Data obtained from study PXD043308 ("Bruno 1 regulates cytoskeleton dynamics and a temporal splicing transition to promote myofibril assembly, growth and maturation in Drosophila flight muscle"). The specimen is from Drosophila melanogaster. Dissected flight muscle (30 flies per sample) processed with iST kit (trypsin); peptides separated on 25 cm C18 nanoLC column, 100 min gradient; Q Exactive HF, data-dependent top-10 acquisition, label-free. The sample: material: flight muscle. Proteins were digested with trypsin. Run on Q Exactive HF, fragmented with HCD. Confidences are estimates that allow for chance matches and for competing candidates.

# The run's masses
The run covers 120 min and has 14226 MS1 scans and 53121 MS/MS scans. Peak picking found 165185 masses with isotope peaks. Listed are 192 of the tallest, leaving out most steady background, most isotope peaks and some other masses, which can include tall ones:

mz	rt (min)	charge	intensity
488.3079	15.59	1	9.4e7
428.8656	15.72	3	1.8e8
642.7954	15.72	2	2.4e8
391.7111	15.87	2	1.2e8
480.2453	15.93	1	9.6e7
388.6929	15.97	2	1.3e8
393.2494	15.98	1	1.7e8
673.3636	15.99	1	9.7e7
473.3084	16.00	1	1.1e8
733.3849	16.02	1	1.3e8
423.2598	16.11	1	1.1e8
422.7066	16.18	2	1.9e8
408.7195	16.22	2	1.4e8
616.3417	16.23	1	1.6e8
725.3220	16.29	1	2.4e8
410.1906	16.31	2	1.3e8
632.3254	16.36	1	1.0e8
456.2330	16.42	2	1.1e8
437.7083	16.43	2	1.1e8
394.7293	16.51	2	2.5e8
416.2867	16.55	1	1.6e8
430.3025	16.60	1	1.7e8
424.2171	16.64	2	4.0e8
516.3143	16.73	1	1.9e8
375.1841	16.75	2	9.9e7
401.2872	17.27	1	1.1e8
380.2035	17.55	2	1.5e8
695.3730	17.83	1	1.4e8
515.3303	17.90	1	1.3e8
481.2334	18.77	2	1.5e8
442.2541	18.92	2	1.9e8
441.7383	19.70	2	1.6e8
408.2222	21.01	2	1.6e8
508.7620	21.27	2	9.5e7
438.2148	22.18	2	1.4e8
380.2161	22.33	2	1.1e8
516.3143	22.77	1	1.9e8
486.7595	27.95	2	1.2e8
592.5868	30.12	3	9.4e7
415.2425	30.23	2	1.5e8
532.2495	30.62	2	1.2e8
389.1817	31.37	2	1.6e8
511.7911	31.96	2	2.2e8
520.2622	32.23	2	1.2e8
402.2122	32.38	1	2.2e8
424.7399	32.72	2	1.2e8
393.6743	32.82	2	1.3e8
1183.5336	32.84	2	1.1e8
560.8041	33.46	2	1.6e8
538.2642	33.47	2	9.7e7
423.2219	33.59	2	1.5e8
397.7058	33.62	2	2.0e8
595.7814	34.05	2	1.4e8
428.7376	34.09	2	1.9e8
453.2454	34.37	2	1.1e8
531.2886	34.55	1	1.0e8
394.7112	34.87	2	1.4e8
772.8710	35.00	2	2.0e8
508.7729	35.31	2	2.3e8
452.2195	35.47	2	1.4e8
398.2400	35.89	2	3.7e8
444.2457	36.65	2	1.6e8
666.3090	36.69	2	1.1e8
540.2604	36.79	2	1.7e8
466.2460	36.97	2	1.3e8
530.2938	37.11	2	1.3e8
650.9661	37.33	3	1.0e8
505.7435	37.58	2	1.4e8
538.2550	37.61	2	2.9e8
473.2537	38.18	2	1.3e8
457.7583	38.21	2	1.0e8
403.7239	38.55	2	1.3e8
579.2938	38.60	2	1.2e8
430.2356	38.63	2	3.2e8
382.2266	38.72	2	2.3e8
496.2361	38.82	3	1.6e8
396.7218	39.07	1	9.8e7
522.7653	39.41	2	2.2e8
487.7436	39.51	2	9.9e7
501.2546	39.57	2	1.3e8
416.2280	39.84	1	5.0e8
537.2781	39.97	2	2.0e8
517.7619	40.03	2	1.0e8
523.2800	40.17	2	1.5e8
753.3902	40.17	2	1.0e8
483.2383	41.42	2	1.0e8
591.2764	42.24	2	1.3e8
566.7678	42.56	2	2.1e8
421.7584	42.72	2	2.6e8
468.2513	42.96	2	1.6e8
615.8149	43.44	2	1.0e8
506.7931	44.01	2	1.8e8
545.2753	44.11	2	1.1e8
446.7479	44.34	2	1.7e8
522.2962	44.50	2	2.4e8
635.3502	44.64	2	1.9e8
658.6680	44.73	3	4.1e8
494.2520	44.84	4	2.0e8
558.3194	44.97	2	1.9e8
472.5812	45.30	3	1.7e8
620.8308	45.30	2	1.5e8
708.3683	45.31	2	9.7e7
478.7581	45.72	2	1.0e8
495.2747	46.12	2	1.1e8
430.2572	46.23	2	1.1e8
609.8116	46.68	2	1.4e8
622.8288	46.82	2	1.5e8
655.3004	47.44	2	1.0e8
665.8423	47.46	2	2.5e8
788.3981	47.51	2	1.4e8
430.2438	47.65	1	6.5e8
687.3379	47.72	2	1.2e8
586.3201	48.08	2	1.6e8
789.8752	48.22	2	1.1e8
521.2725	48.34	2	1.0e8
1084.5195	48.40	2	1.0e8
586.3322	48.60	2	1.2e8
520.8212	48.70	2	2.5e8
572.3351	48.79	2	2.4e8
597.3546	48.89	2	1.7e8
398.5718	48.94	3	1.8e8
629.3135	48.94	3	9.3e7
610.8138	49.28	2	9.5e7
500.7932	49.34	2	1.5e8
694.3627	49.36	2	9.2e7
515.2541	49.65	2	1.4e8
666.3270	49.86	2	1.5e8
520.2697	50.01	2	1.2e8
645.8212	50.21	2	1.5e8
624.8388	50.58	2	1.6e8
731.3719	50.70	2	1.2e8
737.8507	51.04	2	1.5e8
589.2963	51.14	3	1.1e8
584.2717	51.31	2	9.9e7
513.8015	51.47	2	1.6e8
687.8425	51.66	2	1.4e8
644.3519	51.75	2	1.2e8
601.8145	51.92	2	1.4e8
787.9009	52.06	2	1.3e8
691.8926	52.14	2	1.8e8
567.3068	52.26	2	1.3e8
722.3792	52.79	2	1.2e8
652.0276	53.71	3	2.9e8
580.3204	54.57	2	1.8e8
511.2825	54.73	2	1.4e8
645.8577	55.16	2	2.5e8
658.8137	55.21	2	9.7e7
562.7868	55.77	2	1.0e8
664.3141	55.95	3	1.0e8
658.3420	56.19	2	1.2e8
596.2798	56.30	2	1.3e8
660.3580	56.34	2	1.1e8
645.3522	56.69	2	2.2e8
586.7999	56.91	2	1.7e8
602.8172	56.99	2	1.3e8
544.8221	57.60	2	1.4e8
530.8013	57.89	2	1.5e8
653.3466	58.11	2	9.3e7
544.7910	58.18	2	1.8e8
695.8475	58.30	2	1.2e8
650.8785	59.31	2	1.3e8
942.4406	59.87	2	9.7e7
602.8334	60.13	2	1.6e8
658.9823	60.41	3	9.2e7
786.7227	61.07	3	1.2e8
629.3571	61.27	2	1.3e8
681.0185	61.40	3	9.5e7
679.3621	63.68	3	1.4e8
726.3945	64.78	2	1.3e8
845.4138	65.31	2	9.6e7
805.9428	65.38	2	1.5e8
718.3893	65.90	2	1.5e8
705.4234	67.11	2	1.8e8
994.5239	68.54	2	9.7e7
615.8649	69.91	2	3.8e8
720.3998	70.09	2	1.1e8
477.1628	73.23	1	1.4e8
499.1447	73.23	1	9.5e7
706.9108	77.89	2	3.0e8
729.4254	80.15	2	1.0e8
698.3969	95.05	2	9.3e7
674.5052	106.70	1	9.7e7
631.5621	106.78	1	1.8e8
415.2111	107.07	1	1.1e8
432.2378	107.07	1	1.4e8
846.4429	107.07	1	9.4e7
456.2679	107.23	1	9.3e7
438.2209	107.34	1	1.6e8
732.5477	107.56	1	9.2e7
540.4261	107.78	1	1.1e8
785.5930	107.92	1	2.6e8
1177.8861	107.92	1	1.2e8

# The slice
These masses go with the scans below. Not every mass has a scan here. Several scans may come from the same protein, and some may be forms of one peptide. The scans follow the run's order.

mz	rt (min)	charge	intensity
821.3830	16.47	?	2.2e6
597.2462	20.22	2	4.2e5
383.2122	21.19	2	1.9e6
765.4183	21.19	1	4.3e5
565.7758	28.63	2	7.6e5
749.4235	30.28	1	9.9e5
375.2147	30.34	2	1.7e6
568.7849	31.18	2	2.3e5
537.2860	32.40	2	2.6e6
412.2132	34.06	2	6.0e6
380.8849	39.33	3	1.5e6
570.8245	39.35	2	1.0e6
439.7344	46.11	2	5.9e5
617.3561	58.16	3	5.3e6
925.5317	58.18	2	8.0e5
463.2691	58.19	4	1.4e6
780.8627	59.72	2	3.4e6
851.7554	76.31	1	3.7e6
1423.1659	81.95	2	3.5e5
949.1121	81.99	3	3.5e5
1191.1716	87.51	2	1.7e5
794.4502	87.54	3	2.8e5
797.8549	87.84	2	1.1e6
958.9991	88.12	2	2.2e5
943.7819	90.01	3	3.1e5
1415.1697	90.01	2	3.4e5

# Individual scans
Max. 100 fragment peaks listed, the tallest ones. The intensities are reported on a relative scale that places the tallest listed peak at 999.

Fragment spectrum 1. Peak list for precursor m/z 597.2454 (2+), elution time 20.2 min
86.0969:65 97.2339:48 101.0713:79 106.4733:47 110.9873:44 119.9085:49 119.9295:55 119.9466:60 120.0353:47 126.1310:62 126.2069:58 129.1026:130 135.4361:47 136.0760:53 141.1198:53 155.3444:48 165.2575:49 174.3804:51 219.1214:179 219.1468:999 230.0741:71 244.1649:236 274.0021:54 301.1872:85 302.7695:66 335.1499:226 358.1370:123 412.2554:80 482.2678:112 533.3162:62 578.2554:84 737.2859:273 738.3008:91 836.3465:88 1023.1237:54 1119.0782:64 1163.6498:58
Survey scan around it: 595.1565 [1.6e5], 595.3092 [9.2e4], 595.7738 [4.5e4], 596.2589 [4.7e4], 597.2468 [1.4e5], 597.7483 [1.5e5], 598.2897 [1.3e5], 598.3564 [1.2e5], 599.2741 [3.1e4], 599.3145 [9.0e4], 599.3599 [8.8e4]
Top hit: NDQVTEGDC[Carbamidomethyl]R
ID confidence: good, 90%
Identified fragments:
Q immonium: 101.0713
b(2): 230.0741
y(2): 335.1499
b(3): 358.1370
y(6): 737.2859
y(7): 836.3465

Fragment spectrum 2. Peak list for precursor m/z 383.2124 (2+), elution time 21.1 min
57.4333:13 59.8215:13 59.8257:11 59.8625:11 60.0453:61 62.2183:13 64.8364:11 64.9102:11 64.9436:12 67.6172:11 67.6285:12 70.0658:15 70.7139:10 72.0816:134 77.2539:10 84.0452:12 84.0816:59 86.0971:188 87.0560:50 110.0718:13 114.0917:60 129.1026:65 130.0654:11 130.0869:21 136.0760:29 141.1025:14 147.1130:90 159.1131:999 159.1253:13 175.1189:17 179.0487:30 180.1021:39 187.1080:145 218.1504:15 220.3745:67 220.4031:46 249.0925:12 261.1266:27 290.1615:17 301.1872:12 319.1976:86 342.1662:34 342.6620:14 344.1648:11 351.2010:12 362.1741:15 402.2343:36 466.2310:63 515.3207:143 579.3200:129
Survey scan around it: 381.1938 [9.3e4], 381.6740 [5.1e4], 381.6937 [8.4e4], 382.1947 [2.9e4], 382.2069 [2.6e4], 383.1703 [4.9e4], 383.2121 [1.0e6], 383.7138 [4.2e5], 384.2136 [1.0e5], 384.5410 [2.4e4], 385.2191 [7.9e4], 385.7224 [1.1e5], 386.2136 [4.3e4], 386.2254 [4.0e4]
Top hit: SVIM[Oxidation]TAK
ID confidence: good, 90%
Next best: SVLM[Oxidation]TAK (speculative, 10%)
Mass alone cannot separate the I and L versions.
Identified fragments (first sequence):
a(1): 60.0453
V immonium: 72.0816
K-17 immonium: 84.0816
L/I immonium: 86.0971
y(1)-18: 129.1026
y(1)-17: 130.0869
y(1): 147.1130
a(2): 159.1131
b(2): 187.1080
y(2): 218.1504
int M[Oxidation]T: 249.0925
int IM[Oxidation]: 261.1266
y(5)^2: 290.1615
y(3)-18: 301.1872
y(3): 319.1976
int IM[Oxidation]T-18: 344.1648
int IM[Oxidation]T: 362.1741
y(4)-64: 402.2343
y(4): 466.2310
y(5)-64: 515.3207
y(5): 579.3200

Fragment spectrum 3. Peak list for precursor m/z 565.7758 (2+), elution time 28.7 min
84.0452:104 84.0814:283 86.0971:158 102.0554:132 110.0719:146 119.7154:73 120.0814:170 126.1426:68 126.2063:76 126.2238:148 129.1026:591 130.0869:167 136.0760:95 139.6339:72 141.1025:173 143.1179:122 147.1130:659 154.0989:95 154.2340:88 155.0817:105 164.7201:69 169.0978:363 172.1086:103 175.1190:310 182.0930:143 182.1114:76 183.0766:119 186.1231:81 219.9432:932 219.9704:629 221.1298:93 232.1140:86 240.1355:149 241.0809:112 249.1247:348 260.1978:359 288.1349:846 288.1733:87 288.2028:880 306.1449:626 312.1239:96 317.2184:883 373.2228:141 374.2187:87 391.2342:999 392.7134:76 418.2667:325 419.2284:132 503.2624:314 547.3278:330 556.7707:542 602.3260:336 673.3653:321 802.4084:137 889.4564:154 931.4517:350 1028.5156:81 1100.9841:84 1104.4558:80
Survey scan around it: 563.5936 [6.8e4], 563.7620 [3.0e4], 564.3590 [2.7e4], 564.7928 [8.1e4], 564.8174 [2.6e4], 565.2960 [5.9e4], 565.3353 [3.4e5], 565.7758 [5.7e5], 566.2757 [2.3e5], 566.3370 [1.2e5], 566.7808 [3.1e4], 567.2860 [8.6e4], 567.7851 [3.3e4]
Top hit: QAEEAVEQAR
ID confidence: firm, 99%
Identified fragments:
E-18 immonium: 84.0452
E immonium: 102.0554
a(2): 172.1086
y(1): 175.1190
b(2)-18: 182.0930
b(2)-17: 183.0766
b(3)-17: 312.1239
y(3): 374.2187
y(4): 503.2624
prec-18^2: 556.7707
y(5): 602.3260
y(6): 673.3653
y(7): 802.4084
y(8): 931.4517

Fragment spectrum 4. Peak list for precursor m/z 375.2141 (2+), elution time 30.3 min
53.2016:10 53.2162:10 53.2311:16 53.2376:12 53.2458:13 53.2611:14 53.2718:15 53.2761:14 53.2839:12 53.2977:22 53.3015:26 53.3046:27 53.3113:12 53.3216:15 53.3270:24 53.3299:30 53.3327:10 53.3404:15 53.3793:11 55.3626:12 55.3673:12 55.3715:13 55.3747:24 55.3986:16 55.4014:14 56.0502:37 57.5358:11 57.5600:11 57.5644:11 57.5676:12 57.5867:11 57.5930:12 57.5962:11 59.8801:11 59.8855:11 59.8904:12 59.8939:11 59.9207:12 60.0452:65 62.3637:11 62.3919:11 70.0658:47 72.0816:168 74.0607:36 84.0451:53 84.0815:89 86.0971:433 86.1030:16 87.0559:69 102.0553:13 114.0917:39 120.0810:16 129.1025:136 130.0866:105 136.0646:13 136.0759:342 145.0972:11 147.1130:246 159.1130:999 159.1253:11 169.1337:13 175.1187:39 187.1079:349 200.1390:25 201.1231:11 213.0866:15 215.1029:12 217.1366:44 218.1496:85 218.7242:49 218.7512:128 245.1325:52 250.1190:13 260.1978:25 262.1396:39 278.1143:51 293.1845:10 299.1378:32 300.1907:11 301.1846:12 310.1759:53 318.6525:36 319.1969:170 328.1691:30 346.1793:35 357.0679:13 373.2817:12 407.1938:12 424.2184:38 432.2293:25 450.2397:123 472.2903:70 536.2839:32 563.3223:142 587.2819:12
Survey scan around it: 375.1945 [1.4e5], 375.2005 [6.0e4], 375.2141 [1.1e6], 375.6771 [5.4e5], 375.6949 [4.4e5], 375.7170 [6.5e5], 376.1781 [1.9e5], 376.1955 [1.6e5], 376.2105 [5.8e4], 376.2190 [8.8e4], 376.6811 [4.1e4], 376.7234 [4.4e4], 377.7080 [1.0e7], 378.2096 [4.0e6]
Relative to scan 2, the neutral mass is about 16.00 Da lighter. The peaks in common include that scan's b(2), y(1), y(2) and y(3). Shifted by that mass: that scan's y(4) to 450.2397, y(5) to 563.3223.
Top hit: SVIMTAK
ID confidence: good, 90%
Next best: SVLMTAK (speculative, 10%)
Mass alone cannot separate the I and L versions.
Identified fragments (first sequence):
a(1): 60.0452
V immonium: 72.0816
T immonium: 74.0607
K-17 immonium: 84.0815
L/I immonium: 86.0971
y(1)-18: 129.1025
y(1)-17: 130.0866
y(1): 147.1130
a(2): 159.1130
b(2): 187.1079
y(2)-18: 200.1390
y(2)-17: 201.1231
int IM-28: 217.1366
y(2): 218.1496
int IM: 245.1325
b(3): 300.1907
y(3)-18: 301.1846
y(3): 319.1969
int IMT-18: 328.1691
int IMT: 346.1793
y(4)-18: 432.2293
y(4): 450.2397
y(5): 563.3223

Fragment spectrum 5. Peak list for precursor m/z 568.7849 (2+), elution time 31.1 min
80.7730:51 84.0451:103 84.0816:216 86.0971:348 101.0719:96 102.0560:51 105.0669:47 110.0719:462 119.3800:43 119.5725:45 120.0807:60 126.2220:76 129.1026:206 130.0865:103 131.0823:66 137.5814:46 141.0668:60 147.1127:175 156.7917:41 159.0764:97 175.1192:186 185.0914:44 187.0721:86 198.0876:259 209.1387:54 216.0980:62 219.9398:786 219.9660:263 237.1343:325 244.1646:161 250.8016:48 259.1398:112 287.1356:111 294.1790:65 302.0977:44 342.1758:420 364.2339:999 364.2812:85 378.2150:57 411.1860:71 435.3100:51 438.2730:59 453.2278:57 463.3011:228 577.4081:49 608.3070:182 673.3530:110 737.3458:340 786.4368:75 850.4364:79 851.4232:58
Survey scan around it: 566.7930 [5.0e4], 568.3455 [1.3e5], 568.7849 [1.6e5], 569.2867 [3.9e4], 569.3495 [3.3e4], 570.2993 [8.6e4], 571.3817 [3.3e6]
Top hit: GTGAIEAM[Oxidation]TAAK
ID confidence: firm, 99%
Identified fragments:
E-18 immonium: 84.0451
K-17 immonium: 84.0816
L/I immonium: 86.0971
E immonium: 102.0560
y(1)-18: 129.1026
y(1)-17: 130.0865
a(2): 131.0823
b(2)-18: 141.0668
y(1): 147.1127
b(2): 159.0764
b(3)-18: 198.0876
b(3): 216.0980
a(4): 259.1398
b(4): 287.1356
y(6): 608.3070
y(7)-64: 673.3530
y(7): 737.3458
y(8)-64: 786.4368
y(8): 850.4364

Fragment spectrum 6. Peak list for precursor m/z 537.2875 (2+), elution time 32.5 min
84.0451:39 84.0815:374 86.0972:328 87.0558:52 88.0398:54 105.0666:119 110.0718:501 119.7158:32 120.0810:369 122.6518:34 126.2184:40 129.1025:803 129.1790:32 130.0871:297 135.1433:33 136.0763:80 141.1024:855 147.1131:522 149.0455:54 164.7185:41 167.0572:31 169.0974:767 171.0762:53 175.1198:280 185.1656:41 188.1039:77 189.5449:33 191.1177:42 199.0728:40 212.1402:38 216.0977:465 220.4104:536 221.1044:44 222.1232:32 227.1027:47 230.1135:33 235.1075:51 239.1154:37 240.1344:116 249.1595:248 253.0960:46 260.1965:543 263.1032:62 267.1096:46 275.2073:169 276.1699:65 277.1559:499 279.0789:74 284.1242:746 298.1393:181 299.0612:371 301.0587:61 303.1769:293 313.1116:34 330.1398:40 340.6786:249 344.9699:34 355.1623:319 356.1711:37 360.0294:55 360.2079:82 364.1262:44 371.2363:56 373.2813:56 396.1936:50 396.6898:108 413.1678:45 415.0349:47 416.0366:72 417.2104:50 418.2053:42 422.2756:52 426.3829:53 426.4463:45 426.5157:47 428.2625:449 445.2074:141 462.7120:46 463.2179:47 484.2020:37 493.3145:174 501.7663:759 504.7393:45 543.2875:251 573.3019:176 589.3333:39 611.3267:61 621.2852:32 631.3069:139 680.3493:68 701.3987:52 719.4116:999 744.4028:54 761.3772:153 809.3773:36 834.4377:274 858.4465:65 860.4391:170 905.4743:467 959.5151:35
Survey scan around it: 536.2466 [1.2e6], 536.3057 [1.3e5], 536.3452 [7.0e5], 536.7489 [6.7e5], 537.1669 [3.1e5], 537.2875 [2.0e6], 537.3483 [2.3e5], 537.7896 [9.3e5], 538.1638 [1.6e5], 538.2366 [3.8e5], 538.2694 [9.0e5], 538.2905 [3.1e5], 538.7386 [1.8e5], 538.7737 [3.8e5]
Top hit: APADPEAFKK
ID confidence: firm, 99%
Identified fragments:
E-18 immonium: 84.0451
K-17 immonium: 84.0815
D immonium: 88.0398
F immonium: 120.0810
y(1)-18: 129.1025
y(1)-17: 130.0871
a(2): 141.1024
y(1): 147.1131
b(2): 169.0974
a(3): 212.1402
b(3)-18: 222.1232
b(3): 240.1344
y(2): 275.2073
int PAD: 284.1242
int PEA: 298.1393
b(4): 355.1623
y(6)^2: 360.2079
int ADPE: 413.1678
y(3): 422.2756
int PEAF: 445.2074
y(4): 493.3145
y(9)^2: 501.7663
int PEAFK: 573.3019
y(6)-18: 701.3987
y(6): 719.4116
y(7): 834.4377
y(8): 905.4743

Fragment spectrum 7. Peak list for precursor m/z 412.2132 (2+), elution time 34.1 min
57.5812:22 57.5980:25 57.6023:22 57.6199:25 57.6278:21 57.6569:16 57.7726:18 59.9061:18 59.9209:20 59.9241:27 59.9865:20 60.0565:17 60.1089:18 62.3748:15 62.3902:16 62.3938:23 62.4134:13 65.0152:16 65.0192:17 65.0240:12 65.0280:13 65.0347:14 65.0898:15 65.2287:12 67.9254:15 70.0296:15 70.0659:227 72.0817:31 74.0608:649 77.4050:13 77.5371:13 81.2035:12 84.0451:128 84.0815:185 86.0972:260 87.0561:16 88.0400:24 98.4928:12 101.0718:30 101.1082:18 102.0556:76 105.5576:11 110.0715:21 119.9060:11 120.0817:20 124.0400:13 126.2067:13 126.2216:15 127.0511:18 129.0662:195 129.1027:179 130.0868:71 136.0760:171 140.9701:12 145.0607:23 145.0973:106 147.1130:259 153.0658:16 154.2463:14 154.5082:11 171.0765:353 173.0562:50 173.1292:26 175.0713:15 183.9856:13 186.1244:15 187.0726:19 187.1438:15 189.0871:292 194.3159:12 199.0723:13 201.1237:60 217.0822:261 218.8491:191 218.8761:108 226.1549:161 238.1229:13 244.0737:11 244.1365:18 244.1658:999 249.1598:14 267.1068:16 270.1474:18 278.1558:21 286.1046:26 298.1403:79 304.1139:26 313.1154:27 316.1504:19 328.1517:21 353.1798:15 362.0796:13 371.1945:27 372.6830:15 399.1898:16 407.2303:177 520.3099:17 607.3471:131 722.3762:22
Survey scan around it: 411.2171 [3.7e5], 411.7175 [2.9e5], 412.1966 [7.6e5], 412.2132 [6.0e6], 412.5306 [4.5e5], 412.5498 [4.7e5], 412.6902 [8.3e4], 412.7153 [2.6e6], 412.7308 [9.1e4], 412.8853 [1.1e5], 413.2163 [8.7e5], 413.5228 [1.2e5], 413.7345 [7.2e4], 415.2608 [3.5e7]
Top hit: TDSLYPK
ID confidence: firm, 99%
Identified fragments:
P immonium: 70.0659
a(1): 74.0608
K-17 immonium: 84.0815
L/I immonium: 86.0972
D immonium: 88.0400
K immonium: 101.1082
y(1)-18: 129.1027
y(1)-17: 130.0868
Y immonium: 136.0760
y(1): 147.1130
int SL-28: 173.1292
a(2): 189.0871
b(2)-18: 199.0723
int SL: 201.1237
b(2): 217.0822
y(2)-18: 226.1549
y(2): 244.1658
b(3)-18: 286.1046
int DSL-18: 298.1403
b(3): 304.1139
int DSL: 316.1504
y(6)-17^2: 353.1798
b(4)-18: 399.1898
y(3): 407.2303
y(4): 520.3099
y(5): 607.3471
y(6): 722.3762

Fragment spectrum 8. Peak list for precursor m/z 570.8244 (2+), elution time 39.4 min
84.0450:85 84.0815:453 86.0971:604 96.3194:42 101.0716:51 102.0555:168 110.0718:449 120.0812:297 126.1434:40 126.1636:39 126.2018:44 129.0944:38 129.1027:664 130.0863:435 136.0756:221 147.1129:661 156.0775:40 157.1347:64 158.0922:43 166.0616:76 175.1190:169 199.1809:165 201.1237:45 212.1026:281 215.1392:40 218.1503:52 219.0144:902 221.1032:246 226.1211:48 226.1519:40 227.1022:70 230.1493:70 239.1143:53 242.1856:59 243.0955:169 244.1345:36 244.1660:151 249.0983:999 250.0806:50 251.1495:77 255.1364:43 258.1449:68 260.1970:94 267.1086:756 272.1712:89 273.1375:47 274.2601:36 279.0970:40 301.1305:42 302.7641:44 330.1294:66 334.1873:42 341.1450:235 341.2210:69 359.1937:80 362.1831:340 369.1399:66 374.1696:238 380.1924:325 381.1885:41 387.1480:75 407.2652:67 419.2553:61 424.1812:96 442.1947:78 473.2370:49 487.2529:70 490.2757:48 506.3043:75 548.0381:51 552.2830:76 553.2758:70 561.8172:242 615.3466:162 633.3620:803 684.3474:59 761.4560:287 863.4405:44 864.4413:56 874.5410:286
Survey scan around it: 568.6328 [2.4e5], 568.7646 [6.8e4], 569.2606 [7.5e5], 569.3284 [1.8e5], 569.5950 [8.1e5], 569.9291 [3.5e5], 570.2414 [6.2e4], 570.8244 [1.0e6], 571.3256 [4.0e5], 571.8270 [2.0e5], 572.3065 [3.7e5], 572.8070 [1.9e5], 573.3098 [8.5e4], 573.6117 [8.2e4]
Top hit: EHLKPEFLK
ID confidence: firm, 99%
Identified fragments:
E-18 immonium: 84.0450
K-17 immonium: 84.0815
L/I immonium: 86.0971
a(1): 102.0555
H immonium: 110.0718
F immonium: 120.0812
y(1)-18: 129.1027
y(1)-17: 130.0863
y(1): 147.1129
int PE: 227.1022
a(2): 239.1143
y(2)-18: 242.1856
b(2)-18: 249.0983
int HL: 251.1495
y(2): 260.1970
b(2): 267.1086
b(3)-18: 362.1831
int PEF: 374.1696
b(3): 380.1924
y(3): 407.2652
int PEFL: 487.2529
b(4)-18: 490.2757
y(8)^2: 506.3043
prec-18^2: 561.8172
y(5)-18: 615.3466
y(5): 633.3620
y(6): 761.4560
b(7)-18: 863.4405
y(7): 874.5410

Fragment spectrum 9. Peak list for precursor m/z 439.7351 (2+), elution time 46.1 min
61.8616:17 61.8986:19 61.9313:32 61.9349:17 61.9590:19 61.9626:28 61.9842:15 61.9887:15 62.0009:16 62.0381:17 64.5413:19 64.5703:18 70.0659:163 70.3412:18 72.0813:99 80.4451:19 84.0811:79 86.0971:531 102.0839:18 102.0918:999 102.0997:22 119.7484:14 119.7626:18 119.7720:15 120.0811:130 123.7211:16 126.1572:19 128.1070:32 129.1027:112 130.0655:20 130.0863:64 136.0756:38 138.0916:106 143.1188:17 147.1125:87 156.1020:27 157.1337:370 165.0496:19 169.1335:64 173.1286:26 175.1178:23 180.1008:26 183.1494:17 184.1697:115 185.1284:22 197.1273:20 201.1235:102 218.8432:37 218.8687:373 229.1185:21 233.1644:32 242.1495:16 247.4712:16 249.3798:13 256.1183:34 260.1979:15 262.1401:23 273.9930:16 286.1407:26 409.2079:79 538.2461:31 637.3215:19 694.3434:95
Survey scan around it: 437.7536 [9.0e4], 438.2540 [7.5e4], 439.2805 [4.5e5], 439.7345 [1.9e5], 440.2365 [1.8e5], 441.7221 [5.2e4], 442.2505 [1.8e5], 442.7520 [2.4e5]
Top hit: ALGVEFDK
ID confidence: firm, 99%
Identified fragments:
V immonium: 72.0813
K-17 immonium: 84.0811
L/I immonium: 86.0971
F immonium: 120.0811
y(1)-18: 129.1027
y(1)-17: 130.0863
y(1): 147.1125
a(2): 157.1337
b(2): 185.1284
b(3): 242.1495
y(2): 262.1401
int GVE: 286.1407
y(3): 409.2079
y(4): 538.2461
y(5): 637.3215
y(6): 694.3434

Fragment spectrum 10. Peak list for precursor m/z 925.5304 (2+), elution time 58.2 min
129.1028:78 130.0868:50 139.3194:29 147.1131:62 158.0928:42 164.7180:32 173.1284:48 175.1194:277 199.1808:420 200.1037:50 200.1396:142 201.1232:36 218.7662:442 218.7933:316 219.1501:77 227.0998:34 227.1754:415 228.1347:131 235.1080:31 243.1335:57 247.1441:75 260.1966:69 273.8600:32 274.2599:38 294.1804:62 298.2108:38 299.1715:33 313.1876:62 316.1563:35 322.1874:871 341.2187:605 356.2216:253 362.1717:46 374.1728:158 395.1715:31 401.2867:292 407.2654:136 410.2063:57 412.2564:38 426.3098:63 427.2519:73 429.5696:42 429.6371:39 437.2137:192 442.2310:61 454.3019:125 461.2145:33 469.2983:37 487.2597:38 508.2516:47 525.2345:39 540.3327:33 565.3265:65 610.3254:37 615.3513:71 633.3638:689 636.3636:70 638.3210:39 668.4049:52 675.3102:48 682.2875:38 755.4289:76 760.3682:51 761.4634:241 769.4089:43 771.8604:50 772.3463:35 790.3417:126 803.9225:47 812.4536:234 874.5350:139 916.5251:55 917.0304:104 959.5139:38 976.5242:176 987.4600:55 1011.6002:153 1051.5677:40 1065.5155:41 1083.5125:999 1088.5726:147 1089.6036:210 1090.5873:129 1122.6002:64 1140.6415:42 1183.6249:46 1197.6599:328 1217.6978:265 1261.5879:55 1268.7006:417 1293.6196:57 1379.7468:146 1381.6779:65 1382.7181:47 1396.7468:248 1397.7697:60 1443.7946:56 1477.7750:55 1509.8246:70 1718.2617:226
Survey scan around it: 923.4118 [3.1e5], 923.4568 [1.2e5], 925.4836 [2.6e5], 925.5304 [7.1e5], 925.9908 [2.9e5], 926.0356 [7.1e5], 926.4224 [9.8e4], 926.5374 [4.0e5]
Against scan 8, this peptide measures about 709.41 Da heavier. Shared peaks include that scan's y(1), y(2), y(3), y(5), y(6) and y(7). Moved by the same mass: that scan's b(2) to 976.5242 (b(9) here), b(3) to 1089.6036 (b(10) here).
Top hit: LLNLQAGEHLKPEFLK
ID confidence: firm, 99%
Identified fragments:
y(1)-18: 129.1028
y(1)-17: 130.0868
y(1): 147.1131
a(2): 199.1808
int QA: 200.1037
int LN-28: 200.1396
b(2): 227.1754
int LN: 228.1347
y(2): 260.1966
int LQA: 313.1876
b(3): 341.2187
int PEF: 374.1728
y(3): 407.2654
a(4): 426.3098
int GEHL: 437.2137
b(4): 454.3019
b(5)-17: 565.3265
y(5)-18: 615.3513
y(5): 633.3638
b(6)-17: 636.3636
y(13)^2: 755.4289
y(6): 761.4634
y(14)-17^2: 803.9225
y(14)^2: 812.4536
y(7): 874.5350
prec-18^2: 916.5251
prec-18^2 isotope: 917.0304
b(9): 976.5242
y(8): 1011.6002
b(10): 1089.6036
y(9): 1140.6415
y(10): 1197.6599
b(11): 1217.6978
y(11): 1268.7006
y(12)-17: 1379.7468
y(12): 1396.7468
b(13): 1443.7946
y(13): 1509.8246

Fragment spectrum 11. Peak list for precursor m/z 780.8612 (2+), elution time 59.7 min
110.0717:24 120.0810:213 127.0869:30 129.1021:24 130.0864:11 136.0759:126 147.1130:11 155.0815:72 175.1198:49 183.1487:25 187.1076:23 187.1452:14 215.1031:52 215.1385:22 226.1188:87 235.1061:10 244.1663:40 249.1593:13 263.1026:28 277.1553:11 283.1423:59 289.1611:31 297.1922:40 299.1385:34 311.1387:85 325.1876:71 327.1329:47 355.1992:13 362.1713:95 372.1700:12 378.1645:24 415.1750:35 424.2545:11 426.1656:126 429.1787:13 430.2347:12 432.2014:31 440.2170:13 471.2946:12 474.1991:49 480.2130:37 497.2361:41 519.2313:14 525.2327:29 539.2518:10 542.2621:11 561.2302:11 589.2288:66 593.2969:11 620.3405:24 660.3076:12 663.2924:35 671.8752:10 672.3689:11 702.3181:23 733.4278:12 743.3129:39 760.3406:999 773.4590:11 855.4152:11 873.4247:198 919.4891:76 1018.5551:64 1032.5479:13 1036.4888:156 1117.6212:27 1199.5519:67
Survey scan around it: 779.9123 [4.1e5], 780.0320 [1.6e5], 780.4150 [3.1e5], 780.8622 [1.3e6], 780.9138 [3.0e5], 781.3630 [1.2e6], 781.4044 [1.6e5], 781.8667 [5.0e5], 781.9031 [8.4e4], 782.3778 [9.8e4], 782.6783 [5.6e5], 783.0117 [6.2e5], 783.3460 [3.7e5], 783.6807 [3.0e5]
Top hit: VDFYYLPGSSPC[Carbamidomethyl]R
ID confidence: firm, 99%
Identified fragments:
F immonium: 120.0810
int PG-28: 127.0869
Y immonium: 136.0759
int PG: 155.0815
y(1): 175.1198
a(2): 187.1076
b(2): 215.1031
int DF-28: 235.1061
int YL-28: 249.1593
int DF: 263.1026
int YL: 277.1553
int FY-28: 283.1423
int YY-28: 299.1385
int FY: 311.1387
int YY: 327.1329
int LPGS: 355.1992
b(3): 362.1713
y(3)-17: 415.1750
int DFY: 426.1656
y(3): 432.2014
int YYL: 440.2170
int FYY: 474.1991
a(4): 497.2361
y(4): 519.2313
b(4): 525.2327
int DFYY: 589.2288
y(6): 663.2924
y(7)-17: 743.3129
y(7): 760.3406
y(8)-18: 855.4152
y(8): 873.4247
y(9): 1036.4888
y(10): 1199.5519
Probably mixed in: DTPGAVVGEITFQPK/2 at m/z 779.91, with y(1) 147.1130, y(2) 244.1663, y(5) 620.3405, y(6) 733.4278, y(8) 919.4891, y(9) 1018.5551, y(10) 1117.6212

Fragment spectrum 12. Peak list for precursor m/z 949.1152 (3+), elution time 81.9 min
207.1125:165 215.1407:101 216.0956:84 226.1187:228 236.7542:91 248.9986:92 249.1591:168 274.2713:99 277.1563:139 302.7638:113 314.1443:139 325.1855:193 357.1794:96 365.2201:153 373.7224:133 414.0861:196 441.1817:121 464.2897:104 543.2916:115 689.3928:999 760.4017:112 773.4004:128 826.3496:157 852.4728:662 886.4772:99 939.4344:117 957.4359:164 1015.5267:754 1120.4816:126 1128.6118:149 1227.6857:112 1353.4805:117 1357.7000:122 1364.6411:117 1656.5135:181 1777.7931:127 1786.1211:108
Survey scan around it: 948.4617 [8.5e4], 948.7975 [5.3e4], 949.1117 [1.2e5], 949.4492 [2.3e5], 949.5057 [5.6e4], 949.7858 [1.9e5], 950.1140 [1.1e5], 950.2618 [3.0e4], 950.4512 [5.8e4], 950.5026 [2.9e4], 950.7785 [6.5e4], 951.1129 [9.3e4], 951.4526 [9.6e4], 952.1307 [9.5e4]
Top hit: LYFDM[Oxidation]GTLYQSFANYYYPQVFAK
ID confidence: good, 90%
Identified fragments:
int TL: 215.1407
int PQ: 226.1187
a(2): 249.1591
b(2): 277.1563
int PQV: 325.1855
y(3): 365.2201
int NYY: 441.1817
y(4): 464.2897
int PQVFA: 543.2916
y(6): 689.3928
b(7)-18: 826.3496
y(7): 852.4728
b(8)-18: 939.4344
b(8): 957.4359
y(8): 1015.5267
b(9): 1120.4816

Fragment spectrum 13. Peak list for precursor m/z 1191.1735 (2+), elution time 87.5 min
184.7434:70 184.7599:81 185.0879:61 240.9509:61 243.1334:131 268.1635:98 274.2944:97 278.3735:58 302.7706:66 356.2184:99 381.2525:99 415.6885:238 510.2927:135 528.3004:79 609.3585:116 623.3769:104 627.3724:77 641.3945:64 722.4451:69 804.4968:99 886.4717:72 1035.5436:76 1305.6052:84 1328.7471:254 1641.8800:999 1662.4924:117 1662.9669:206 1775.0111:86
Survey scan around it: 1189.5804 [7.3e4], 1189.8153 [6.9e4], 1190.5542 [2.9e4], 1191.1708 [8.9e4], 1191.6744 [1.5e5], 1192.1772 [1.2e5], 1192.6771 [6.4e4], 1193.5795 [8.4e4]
Top hit: IELATLVPSEPAADAVGAIAVVFK
ID confidence: good, 90%
Identified fragments:
b(2): 243.1334
b(3): 356.2184
b(5)-18: 510.2927
b(5): 528.3004
b(6)-18: 623.3769
b(6): 641.3945
b(7)-18: 722.4451
y(8): 804.4968
y(14): 1328.7471
y(17): 1641.8800

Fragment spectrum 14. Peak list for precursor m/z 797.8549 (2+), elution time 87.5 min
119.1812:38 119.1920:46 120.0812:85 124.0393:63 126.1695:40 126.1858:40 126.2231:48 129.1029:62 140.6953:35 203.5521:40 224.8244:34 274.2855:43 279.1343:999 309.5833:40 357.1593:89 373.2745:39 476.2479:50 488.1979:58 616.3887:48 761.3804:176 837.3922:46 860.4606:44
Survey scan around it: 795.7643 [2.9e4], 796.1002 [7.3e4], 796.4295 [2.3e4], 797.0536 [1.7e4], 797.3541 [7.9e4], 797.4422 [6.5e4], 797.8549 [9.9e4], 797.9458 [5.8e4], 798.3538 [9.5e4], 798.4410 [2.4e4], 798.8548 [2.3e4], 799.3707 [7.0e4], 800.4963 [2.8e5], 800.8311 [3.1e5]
Top hit: KPSYDDNTSYNYK
ID confidence: tentative, 60%
Identified fragments:
y(1)-18: 129.1029
b(4): 476.2479

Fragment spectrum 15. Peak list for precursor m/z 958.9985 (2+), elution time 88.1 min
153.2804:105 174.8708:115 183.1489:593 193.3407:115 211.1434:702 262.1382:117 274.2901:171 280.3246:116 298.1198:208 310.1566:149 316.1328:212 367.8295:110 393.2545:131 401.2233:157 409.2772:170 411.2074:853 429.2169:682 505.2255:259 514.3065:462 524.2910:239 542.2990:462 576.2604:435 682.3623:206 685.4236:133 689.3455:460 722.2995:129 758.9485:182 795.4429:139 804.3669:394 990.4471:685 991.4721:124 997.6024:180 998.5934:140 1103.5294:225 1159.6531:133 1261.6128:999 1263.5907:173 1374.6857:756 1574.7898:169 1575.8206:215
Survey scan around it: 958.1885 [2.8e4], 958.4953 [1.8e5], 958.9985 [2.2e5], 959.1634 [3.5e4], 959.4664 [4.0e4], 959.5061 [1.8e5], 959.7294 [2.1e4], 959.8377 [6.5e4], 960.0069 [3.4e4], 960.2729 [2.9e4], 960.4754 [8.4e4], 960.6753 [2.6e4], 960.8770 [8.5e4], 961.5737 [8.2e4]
Top hit: LPMSILGTIWDLADQDK via the M+1 peak
ID confidence: firm, 99%
Identified fragments:
a(2): 183.1489
b(2): 211.1434
y(2): 262.1382
int PMS-18: 298.1198
int PMS: 316.1328
a(4): 401.2233
b(4)-18: 411.2074
b(4): 429.2169
y(4): 505.2255
a(5): 514.3065
b(5)-18: 524.2910
b(5): 542.2990
y(5): 576.2604
y(6): 689.3455
b(8)-18: 795.4429
y(7): 804.3669
y(8): 990.4471
y(9): 1103.5294
y(11): 1261.6128
y(12): 1374.6857
y(14): 1574.7898

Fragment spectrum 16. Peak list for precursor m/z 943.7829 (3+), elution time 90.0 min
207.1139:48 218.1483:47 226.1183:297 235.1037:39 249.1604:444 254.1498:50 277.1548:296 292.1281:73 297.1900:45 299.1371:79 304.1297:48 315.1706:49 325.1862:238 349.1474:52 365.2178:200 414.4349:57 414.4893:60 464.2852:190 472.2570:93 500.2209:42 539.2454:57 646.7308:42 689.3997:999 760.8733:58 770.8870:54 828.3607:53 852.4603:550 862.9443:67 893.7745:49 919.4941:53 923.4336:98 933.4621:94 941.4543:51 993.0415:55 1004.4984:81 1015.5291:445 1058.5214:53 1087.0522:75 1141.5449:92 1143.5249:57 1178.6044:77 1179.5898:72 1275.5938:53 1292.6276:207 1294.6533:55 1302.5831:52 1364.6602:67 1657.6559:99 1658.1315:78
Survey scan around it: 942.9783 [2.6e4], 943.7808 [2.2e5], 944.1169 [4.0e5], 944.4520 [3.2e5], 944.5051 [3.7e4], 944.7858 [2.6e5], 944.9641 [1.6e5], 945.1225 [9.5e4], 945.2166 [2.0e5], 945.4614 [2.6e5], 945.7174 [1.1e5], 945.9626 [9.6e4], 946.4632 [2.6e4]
Compared with scan 12, this peptide measures about 16.00 Da lighter. The peaks in common include scan 12's b(2), y(3), y(4), y(6), y(7) and y(8). Moved by the same mass: scan 12's b(8) to 941.4543.
Top hit: LYFDMGTLYQSFANYYYPQVFAK
ID confidence: firm, 99%
Identified fragments:
y(2): 218.1483
int PQ: 226.1183
a(2): 249.1604
b(2): 277.1548
int YQ: 292.1281
int PQV: 325.1862
y(3): 365.2178
y(4): 464.2852
int PQVF: 472.2570
b(4): 539.2454
y(6): 689.3997
b(7): 828.3607
y(7): 852.4603
b(8)-18: 923.4336
b(8): 941.4543
y(8): 1015.5291
y(9): 1178.6044
y(10)-17: 1275.5938
y(10): 1292.6276
b(11)-17: 1302.5831

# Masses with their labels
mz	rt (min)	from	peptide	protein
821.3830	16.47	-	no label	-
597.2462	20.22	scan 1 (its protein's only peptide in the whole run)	NDQVTEGDC[Carbamidomethyl]R	GatC (rests on one peptide)
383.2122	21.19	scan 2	SVIM[Oxidation]TAK	GstD1
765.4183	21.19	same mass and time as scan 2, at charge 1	SVIM[Oxidation]TAK	GstD1
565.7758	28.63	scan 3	QAEEAVEQAR	Faf2
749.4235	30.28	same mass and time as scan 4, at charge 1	SVIMTAK	GstD1
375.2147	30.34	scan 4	SVIMTAK	GstD1
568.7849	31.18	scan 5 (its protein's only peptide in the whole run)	GTGAIEAM[Oxidation]TAAK	Eps-15 (rests on one peptide)
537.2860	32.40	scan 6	APADPEAFKK	GstD1
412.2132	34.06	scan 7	TDSLYPK	GstD1
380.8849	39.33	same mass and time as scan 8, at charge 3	EHLKPEFLK	GstD1 (or a close relative)
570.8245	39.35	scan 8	EHLKPEFLK	GstD1 (or a close relative)
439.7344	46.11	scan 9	ALGVEFDK	a variant or close relative of GstD1
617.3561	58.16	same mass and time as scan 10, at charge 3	LLNLQAGEHLKPEFLK	GstD1
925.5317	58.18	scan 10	LLNLQAGEHLKPEFLK	GstD1
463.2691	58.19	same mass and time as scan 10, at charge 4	LLNLQAGEHLKPEFLK	GstD1
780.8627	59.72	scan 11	VDFYYLPGSSPC[Carbamidomethyl]R	GstD1
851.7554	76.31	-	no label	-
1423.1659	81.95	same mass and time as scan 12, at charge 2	LYFDM[Oxidation]GTLYQSFANYYYPQVFAK	GstD1
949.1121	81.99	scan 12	LYFDM[Oxidation]GTLYQSFANYYYPQVFAK	GstD1
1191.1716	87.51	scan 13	IELATLVPSEPAADAVGAIAVVFK	Faf2
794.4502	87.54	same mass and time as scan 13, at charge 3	IELATLVPSEPAADAVGAIAVVFK	Faf2
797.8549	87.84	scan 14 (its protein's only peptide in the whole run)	KPSYDDNTSYNYK (uncertain)	C-type lectin domain-containing protein (Q9VPS3), if the peptide is right (rests on one peptide)
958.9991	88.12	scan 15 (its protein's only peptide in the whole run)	LPMSILGTIWDLADQDK via the M+1 peak	Eps-15 (rests on one peptide)
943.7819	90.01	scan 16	LYFDMGTLYQSFANYYYPQVFAK	GstD1
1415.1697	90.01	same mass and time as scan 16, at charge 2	LYFDMGTLYQSFANYYYPQVFAK	GstD1

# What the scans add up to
- Scans 2, 4, 6, 7, 8, 9, 10, 11, 12 and 16: 8 peptides of Glutathione S-transferase D1 (GstD1, P20432) or of its close relatives.
- Scans 3 and 13: 2 peptides of Fas-associated factor (Faf2, O77047). These scans cover residues 331-340 and 355-378 of its 464 residues.
- Scans 5 and 15: 2 peptides of Epidermal growth factor receptor pathway substrate clone 15, isoform A (Eps-15, Q9W111). These scans cover residues 27-38 and 165-181 of its 1253 residues.